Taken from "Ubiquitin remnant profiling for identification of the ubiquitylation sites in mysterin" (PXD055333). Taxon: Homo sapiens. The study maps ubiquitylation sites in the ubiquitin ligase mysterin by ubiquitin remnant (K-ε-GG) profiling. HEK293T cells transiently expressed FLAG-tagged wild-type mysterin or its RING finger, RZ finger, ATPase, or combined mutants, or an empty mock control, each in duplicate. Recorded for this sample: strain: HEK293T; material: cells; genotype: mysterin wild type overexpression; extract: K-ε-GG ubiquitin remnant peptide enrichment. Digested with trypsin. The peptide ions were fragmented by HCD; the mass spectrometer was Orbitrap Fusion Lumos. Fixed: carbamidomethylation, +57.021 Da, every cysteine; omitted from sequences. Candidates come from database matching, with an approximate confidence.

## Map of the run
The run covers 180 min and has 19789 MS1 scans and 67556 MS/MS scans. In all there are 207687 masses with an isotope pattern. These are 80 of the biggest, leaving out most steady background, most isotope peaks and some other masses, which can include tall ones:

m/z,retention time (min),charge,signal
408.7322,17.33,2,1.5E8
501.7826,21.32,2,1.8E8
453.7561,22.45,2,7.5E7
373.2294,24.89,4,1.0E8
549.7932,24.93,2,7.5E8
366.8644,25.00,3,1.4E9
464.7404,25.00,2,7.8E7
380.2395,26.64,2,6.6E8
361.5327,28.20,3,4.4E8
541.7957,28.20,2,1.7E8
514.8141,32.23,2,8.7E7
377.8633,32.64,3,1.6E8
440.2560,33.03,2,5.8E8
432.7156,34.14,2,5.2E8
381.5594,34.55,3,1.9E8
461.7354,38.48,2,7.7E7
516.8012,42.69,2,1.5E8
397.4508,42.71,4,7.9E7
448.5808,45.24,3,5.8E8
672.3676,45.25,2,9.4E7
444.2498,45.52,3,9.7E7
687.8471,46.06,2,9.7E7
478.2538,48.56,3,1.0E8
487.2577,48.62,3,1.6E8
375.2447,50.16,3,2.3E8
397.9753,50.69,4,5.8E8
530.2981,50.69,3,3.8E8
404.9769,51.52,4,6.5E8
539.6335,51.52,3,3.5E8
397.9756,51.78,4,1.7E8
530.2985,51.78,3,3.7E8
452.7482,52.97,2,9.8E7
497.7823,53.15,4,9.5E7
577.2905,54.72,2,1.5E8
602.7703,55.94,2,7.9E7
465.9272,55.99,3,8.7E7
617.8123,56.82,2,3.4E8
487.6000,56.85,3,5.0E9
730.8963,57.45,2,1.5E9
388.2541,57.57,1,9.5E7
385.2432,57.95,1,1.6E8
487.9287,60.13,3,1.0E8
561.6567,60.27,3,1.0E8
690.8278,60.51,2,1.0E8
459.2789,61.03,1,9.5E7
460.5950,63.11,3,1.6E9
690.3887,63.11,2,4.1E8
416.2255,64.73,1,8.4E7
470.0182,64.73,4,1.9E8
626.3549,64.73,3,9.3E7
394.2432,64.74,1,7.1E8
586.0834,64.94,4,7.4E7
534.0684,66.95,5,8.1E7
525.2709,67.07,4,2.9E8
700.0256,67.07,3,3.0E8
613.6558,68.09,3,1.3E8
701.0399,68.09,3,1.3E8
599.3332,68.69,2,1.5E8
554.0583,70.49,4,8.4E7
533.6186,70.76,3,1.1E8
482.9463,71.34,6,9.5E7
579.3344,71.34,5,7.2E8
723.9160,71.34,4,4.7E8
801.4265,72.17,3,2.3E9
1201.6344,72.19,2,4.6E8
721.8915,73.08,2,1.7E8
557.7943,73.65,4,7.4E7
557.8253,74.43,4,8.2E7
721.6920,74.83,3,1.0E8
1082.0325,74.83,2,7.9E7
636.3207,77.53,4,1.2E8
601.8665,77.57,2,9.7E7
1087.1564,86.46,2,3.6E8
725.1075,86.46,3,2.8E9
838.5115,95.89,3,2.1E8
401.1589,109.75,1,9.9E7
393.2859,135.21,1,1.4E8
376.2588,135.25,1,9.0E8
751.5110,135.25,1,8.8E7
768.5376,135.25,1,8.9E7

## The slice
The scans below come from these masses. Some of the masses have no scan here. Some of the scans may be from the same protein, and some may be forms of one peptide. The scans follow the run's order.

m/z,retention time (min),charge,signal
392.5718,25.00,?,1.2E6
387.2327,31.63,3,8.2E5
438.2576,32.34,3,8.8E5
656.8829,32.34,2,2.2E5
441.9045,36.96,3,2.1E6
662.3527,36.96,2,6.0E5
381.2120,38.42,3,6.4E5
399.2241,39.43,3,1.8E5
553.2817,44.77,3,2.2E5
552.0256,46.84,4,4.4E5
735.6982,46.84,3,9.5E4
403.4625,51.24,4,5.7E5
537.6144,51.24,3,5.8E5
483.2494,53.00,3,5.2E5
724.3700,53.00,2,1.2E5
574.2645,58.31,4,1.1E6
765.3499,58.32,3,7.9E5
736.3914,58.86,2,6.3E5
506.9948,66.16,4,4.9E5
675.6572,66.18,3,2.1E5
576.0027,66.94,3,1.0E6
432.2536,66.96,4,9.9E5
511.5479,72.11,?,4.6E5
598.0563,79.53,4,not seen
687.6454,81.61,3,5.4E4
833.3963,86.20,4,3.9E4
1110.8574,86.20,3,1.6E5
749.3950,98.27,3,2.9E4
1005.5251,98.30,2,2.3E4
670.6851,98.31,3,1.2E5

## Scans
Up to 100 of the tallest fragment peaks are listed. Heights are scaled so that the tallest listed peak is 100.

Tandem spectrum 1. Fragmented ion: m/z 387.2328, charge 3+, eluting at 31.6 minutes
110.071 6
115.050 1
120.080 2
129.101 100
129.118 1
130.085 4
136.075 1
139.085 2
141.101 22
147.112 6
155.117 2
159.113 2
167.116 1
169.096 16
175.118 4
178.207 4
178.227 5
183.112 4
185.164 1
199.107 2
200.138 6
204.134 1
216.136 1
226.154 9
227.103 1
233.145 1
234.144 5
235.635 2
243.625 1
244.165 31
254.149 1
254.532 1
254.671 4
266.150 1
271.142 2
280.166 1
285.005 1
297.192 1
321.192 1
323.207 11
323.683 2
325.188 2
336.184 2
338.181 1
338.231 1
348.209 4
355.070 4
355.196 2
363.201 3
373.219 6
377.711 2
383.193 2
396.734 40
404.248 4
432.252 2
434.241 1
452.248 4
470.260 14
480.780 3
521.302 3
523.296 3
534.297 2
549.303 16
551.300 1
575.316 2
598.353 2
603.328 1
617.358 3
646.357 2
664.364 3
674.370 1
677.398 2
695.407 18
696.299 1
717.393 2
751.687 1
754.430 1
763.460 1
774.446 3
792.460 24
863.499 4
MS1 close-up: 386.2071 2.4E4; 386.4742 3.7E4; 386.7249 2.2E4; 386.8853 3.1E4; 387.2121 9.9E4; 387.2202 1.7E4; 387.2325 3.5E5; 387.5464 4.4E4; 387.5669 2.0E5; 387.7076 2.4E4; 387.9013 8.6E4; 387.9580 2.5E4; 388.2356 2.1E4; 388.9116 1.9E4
Best match: no confident match

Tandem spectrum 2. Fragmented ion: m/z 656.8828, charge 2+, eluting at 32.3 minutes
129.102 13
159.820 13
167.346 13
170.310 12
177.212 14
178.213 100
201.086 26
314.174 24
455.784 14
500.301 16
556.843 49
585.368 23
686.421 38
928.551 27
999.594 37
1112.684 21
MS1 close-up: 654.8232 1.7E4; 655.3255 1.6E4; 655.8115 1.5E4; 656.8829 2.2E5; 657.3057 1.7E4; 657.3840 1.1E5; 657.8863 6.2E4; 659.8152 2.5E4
Best match: AELAK[+114.0429]TPVNKK
Probability correct: 0.99
Peak assignments: y9^2 at 556.843, y6 at 686.421, y8 at 999.594, y7 at 928.551, b2 at 201.086, b3 at 314.174, y5 at 585.368, y9 at 1112.684, y8^2 at 500.301, y7-18^2 at 455.784, y1-18 at 129.102

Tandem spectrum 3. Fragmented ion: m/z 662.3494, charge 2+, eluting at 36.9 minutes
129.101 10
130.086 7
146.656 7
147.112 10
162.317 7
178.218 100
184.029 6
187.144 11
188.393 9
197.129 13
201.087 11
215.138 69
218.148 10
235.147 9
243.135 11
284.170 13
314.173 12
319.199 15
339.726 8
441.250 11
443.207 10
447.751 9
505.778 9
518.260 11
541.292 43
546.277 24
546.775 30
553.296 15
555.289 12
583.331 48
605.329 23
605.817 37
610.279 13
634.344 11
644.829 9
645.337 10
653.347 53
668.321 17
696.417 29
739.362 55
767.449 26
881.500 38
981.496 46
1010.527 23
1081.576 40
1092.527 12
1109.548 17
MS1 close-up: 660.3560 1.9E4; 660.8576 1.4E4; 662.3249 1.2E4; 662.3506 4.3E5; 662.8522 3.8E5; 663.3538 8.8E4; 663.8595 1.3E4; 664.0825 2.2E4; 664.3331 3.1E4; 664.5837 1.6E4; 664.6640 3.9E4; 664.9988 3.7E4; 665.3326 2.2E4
Best match: LTQK[+114.0429]ADYATAK
Probability correct: 0.99
Peak assignments: b2 at 215.138, y7 at 739.362, prec-18^2 at 653.347, y8 at 981.496, y10^2 at 605.817, y9-17^2 at 546.775, y9-18^2 at 546.277, y9 at 1109.548, y6 at 668.321, y3 at 319.199, y5 at 553.296, b2-18 at 197.129, y9-17 at 1092.527, y9^2 at 555.289, a2 at 187.144, y1-18 at 129.101, y1 at 147.112, y2 at 218.148, y1-17 at 130.086

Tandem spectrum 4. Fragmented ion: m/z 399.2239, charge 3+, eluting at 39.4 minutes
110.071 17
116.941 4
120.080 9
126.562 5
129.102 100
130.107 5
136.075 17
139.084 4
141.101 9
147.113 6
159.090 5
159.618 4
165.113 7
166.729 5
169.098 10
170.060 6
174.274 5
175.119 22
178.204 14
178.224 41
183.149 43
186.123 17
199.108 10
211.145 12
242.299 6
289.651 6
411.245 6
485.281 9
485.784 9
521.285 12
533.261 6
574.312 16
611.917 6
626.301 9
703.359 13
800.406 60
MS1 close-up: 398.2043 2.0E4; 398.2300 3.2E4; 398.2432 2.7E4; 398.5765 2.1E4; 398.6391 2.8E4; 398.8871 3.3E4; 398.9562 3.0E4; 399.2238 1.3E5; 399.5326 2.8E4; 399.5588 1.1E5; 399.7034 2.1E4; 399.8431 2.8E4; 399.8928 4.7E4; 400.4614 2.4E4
Best match: GKPLPEYHVR
Probability correct: 0.95
Peak assignments: y6 at 800.406, y1 at 175.119, immonium H at 110.071, immonium Y at 136.075, b2 at 186.123, y4 at 574.312, y5 at 703.359, b2-17 at 169.098, y3 at 411.245

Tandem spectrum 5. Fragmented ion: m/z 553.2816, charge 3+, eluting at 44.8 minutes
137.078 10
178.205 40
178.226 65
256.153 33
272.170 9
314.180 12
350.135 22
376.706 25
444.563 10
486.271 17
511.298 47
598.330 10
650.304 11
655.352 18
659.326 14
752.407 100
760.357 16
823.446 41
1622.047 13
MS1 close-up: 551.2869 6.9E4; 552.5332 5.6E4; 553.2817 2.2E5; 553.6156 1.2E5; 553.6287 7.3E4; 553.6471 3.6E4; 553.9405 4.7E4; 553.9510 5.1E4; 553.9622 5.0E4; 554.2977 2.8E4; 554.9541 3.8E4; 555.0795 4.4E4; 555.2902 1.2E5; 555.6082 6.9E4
Best match: ADYATAK[+114.0429]APGSPAAPR
Probability correct: 0.90
Peak assignments: y8 at 752.407, y5 at 511.298, y9 at 823.446, y5^2 at 256.153, y8^2 at 376.706, b3 at 350.135, y7 at 655.352, internal AK[+114.0429] at 314.180, y6 at 598.330, y2 at 272.170

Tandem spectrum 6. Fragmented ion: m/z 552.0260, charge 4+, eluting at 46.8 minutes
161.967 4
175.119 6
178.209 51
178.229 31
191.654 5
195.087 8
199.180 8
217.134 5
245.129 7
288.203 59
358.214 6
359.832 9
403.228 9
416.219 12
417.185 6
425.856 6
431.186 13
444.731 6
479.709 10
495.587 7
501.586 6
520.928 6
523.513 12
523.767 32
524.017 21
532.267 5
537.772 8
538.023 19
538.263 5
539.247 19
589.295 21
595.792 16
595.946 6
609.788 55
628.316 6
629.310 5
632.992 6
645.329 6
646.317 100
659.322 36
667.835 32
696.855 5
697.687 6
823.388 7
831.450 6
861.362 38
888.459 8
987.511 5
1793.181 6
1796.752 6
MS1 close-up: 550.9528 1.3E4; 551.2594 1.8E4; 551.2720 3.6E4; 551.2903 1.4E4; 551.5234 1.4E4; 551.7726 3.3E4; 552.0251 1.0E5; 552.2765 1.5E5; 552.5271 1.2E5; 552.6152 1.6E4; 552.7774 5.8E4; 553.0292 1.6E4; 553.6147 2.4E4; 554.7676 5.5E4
Best match: GHDEREHPFLVK[+114.0429]GGEDLR
Probability correct: 0.99
Peak assignments: y6 at 646.317, y2 at 288.203, b10^2 at 609.788, b7 at 861.362, b11^2 at 659.322, y5 at 589.295, y17^4 M+1 at 538.023, b7^2 at 431.186, b8^2 at 479.709, y3 at 403.228, b2 at 195.087, y17^4 at 537.772, y7 at 888.459, internal PF at 245.129, internal PFL at 358.214, y7^2 at 444.731, y1 at 175.119, internal PF-28 at 217.134, y8 at 987.511, y4 at 532.267

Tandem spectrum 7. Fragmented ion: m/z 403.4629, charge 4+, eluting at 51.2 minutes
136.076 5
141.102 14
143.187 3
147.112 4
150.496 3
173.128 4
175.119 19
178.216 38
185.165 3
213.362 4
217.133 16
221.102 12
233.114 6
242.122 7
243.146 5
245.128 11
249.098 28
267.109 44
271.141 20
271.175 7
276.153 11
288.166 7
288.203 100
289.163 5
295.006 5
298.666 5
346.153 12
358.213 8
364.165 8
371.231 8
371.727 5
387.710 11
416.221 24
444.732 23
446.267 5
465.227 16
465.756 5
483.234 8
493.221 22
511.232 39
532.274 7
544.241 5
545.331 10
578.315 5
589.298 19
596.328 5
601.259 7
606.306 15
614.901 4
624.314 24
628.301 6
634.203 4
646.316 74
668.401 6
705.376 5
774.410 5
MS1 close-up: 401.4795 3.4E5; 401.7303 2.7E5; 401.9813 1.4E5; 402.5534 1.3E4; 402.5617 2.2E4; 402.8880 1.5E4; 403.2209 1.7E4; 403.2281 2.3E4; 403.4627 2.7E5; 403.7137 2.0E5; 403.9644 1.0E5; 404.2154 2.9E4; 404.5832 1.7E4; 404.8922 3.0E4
Against scan 6, this peptide measures about 594.25 Da lighter. Recurring here: that scan's y1, y2, y4, y5, y6 and y7^2. Shifted by that mass: that scan's b7 to 267.109 (b2 here).
Best match: EHPFLVK[+114.0429]GGEDLR
Probability correct: 0.99
Peak assignments: y2 at 288.203, y6 at 646.316, b2 at 267.109, b4 at 511.232, b2-18 at 249.098, b5 at 624.314, y7^2 at 444.732, b4-18 at 493.221, y5 at 589.298, y1 at 175.119, internal PF-28 at 217.133, b5-18 at 606.306, b3-18 at 346.153, internal PF at 245.128, internal PFL at 358.213, a4 at 483.234, b3 at 364.165, y2-17 at 271.175, y4 at 532.274, y6-18 at 628.301, b6-18 at 705.376

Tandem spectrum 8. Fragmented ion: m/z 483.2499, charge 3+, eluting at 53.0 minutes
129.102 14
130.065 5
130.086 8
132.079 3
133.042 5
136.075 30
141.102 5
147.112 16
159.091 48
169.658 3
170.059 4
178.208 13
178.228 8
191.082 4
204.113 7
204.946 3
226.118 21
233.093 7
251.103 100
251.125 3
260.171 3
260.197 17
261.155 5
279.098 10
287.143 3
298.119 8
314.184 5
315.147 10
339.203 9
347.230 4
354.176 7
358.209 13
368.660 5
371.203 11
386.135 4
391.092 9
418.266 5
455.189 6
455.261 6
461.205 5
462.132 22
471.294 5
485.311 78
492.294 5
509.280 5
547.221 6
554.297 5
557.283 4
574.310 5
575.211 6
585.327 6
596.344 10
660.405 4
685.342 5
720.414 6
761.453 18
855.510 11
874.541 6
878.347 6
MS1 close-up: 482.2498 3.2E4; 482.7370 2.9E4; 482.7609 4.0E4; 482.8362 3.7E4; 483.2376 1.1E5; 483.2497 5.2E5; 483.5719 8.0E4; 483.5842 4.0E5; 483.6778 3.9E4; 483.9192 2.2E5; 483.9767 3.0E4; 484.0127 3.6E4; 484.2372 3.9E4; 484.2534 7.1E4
Best match: DYWQK[+114.0429]QPQLK
Probability correct: 0.99
Peak assignments: a2 at 251.103, y4 at 485.311, immonium W at 159.091, immonium Y at 136.075, internal QP at 226.118, y2 at 260.197, y1 at 147.112, y1-18 at 129.102, y6 at 855.510, internal QK[+114.0429] at 371.203, y5-17 at 596.344, internal WQ at 315.147, b2 at 279.098, internal PQL at 339.203, y1-17 at 130.086, internal QPQ at 354.176, y8^2 at 585.327, y7^2 at 492.294, internal WQK[+114.0429]Q at 685.342, internal WQK[+114.0429] at 557.283

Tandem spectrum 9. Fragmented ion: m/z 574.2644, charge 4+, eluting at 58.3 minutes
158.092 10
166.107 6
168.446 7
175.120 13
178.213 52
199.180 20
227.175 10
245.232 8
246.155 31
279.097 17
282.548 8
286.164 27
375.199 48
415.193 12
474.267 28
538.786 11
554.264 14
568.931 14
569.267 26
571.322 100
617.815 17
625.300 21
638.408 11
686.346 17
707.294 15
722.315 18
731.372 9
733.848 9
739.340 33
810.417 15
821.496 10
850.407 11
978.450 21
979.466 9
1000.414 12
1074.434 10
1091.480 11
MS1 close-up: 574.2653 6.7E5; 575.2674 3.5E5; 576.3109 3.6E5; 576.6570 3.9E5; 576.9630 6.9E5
Best match: KFYDANYDGK[+114.0429]EYDPVEAR
Probability correct: 0.99
Peak assignments: y5 at 571.322, y3 at 375.199, b6 at 739.340, y2 at 246.155, y4 at 474.267, y5^2 at 286.164, b5 at 625.300, y8 at 978.450, b6-17 at 722.315, y6 at 686.346, internal YD at 279.097, b4 at 554.264, y1 at 175.120, internal DGK[+114.0429] at 415.193, b8-17 at 1000.414, b9 at 1074.434, y1-17 at 158.092

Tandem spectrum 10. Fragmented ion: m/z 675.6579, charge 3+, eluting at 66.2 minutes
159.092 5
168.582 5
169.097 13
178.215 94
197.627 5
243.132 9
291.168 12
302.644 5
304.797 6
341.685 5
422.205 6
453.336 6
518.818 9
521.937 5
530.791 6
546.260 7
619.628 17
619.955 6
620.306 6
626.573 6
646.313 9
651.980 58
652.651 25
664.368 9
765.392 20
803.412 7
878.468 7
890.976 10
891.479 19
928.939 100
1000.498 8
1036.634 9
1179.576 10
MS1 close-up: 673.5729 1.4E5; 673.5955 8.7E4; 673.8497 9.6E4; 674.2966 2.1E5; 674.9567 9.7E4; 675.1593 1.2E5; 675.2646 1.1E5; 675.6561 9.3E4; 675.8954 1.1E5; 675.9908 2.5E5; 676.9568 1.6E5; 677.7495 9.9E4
Best match: APPCEYKDWLTK[+114.0429]MSGK
Probability correct: 0.90
Peak assignments: y14^2 at 928.939, y15^3 at 651.980, y6 at 765.392, y14^3 at 619.628, b2 at 169.097, y3 at 291.168, y9 at 1179.576, y7 at 878.468, y4 at 422.205, immonium W at 159.092

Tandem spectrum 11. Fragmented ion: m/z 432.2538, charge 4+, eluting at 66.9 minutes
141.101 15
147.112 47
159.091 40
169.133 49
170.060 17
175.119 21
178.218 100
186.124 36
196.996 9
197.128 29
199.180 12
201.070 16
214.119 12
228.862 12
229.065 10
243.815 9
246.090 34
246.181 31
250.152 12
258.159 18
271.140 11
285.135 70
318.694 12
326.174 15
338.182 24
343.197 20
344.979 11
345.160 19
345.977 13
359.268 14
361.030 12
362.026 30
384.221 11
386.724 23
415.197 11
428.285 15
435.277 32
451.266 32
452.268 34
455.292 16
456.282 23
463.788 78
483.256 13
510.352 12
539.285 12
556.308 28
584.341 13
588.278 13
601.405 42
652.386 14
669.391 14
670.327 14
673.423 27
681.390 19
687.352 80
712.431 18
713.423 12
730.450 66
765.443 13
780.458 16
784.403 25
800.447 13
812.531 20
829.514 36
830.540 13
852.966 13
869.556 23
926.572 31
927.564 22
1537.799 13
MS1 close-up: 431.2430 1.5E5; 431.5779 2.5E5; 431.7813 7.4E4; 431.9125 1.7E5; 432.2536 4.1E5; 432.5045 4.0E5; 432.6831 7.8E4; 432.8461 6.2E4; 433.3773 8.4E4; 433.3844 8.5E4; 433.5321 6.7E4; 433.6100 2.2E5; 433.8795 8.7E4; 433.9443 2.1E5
Best match: MNVDKVIPVEK[+114.0429]LVK
Probability correct: 0.99
Peak assignments: b6 at 687.352, y7^2 at 463.788, y5 at 730.450, y1 at 147.112, y4 at 601.405, y6 at 829.514, b2 at 246.090, y2 at 246.181, y7 at 926.572, internal DKVI at 456.282, internal VDK at 343.197, internal PVEK[+114.0429]L at 681.390, b3 at 345.160, y5-18 at 712.431, internal PVEK[+114.0429]LV at 780.458, internal PVE at 326.174, y3 at 359.268, b6-17 at 670.327, b5 at 588.278, internal VEK[+114.0429]L at 584.341, b7 at 800.447, y5-17 at 713.423, b2-17 at 229.065

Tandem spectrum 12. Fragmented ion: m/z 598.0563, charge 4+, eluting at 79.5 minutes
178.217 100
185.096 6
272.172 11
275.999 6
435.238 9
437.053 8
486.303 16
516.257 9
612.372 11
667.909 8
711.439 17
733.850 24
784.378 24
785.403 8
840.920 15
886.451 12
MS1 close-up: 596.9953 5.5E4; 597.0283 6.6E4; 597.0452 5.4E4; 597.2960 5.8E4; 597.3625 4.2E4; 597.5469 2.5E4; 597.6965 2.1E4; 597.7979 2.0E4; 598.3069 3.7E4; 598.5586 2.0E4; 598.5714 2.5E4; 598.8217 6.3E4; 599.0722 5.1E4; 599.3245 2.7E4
Best match: KGGSWIQEINVAEK[+114.0429]NWYPR
Probability correct: 0.55
Could also be: something unlisted 0.45
Peak assignments: b8 at 886.451, y2 at 272.172, b5 at 516.257, y3 at 435.238

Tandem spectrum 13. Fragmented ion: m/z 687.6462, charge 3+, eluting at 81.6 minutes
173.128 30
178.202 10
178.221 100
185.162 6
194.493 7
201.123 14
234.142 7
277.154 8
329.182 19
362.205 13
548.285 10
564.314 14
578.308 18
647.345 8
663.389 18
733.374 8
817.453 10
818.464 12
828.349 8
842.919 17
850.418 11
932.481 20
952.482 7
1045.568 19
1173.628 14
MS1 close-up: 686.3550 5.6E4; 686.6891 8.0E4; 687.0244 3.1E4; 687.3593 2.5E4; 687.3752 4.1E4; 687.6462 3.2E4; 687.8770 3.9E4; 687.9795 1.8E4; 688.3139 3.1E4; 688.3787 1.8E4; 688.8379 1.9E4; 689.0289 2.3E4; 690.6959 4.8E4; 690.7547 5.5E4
Best match: ECSPWM[+15.9949]SDFK[+114.0429]VEFLR
Probability correct: 0.60
Could also be: something unlisted 0.40
Peak assignments: y5 at 663.389, y12^2 at 842.919, y4 at 564.314

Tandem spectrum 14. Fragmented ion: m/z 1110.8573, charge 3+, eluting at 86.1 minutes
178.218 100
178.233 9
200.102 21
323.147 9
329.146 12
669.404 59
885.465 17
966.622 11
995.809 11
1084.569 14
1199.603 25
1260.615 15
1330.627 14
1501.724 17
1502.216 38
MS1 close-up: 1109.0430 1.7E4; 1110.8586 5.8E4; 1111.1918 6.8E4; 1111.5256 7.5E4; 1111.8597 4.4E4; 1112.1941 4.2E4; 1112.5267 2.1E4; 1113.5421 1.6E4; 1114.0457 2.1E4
Best match: AQEPESGLSEETQVK[+114.0429]CLMDQATDPNILGR
Probability correct: 0.90
Peak assignments: y6 at 669.404, y26^2 M+1 at 1502.216, y11 at 1199.603, b2 at 200.102, y8 at 885.465, y26^2 at 1501.724, y10 at 1084.569, y12 at 1330.627, b3 at 329.146

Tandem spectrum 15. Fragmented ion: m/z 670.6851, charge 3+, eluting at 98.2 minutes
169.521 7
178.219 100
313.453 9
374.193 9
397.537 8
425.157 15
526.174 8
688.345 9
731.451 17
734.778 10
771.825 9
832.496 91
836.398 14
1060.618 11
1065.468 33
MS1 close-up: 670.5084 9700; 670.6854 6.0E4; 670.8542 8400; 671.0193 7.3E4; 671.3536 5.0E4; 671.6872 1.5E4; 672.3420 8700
Best match: MK[+114.0429]LSDFNDITNMLLLK
Probability correct: 0.90
Peak assignments: y7 at 832.496, b8 at 1065.468, y6 at 731.451, b6 at 836.398, y9 at 1060.618

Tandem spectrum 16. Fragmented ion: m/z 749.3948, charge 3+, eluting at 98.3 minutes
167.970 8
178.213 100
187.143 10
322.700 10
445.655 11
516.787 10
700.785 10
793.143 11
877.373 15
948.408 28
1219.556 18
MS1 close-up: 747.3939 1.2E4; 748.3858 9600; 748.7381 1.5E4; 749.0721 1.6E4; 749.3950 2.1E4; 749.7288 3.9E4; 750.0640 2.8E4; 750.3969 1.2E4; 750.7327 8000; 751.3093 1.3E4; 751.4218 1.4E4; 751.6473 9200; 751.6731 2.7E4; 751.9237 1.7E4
Best match: SLTTLGK[+114.0429]VISALAEMDSGPNK
Probability correct: 0.60
Could also be: something unlisted 0.40
Peak assignments: y9 at 948.408, y12 at 1219.556, y8 at 877.373

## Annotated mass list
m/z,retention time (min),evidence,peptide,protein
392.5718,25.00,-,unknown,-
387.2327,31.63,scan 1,unknown,-
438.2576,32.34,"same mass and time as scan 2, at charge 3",AELAK[+114.0429]TPVNKK,PRKDC
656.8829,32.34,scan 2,AELAK[+114.0429]TPVNKK,PRKDC
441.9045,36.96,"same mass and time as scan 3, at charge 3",LTQK[+114.0429]ADYATAK,NPDC1
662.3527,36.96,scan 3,LTQK[+114.0429]ADYATAK,NPDC1
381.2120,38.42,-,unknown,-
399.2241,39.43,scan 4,GKPLPEYHVR,PRKDC
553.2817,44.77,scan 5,ADYATAK[+114.0429]APGSPAAPR,NPDC1
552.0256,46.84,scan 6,GHDEREHPFLVK[+114.0429]GGEDLR,PRKDC
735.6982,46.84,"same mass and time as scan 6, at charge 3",GHDEREHPFLVK[+114.0429]GGEDLR,PRKDC
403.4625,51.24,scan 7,EHPFLVK[+114.0429]GGEDLR,PRKDC
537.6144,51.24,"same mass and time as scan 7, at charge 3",EHPFLVK[+114.0429]GGEDLR,PRKDC
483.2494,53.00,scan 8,DYWQK[+114.0429]QPQLK,C3orf38
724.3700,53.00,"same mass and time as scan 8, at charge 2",DYWQK[+114.0429]QPQLK,C3orf38
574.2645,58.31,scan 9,KFYDANYDGK[+114.0429]EYDPVEAR,MAPRE2
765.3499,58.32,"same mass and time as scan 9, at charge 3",KFYDANYDGK[+114.0429]EYDPVEAR,MAPRE2
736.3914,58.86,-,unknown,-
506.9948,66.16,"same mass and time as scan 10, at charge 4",APPCEYKDWLTK[+114.0429]MSGK,PRKDC
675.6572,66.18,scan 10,APPCEYKDWLTK[+114.0429]MSGK,PRKDC
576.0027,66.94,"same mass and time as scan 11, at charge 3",MNVDKVIPVEK[+114.0429]LVK,MAPRE2
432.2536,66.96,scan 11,MNVDKVIPVEK[+114.0429]LVK,MAPRE2
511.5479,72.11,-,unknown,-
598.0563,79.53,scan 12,KGGSWIQEINVAEK[+114.0429]NWYPR (uncertain),"PRKDC, if the peptide is right"
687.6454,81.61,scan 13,ECSPWM[+15.9949]SDFK[+114.0429]VEFLR (uncertain),"PRKDC, if the peptide is right"
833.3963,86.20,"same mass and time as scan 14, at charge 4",AQEPESGLSEETQVK[+114.0429]CLMDQATDPNILGR,PRKDC
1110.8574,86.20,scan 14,AQEPESGLSEETQVK[+114.0429]CLMDQATDPNILGR,PRKDC
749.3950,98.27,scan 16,SLTTLGK[+114.0429]VISALAEMDSGPNK (uncertain),"KIF1A, if the peptide is right"
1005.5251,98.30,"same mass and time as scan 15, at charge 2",MK[+114.0429]LSDFNDITNMLLLK,PRKDC
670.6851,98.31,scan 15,MK[+114.0429]LSDFNDITNMLLLK,PRKDC

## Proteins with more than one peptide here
- Scans 2, 4, 6, 7, 10, 14 and 15: 7 peptides of DNA-dependent protein kinase catalytic subunit (PRKDC, P78527). These scans cover residues 3594-3604, 3654-3669, 3709-3718, 3742-3759, 3834-3849 and 4091-4119 of its 4128 residues. Scans 12 and 13 may belong here too.
- Scans 3 and 5: 2 peptides of Neural proliferation differentiation and control protein 1 (NPDC1, Q9NQX5). These scans cover residues 215-234 of its 325 residues.
- Scans 9 and 11: 2 peptides of Microtubule-associated protein RP/EB family member 2 (MAPRE2, Q15555). These scans cover residues 128-141 and 156-173 of its 327 residues.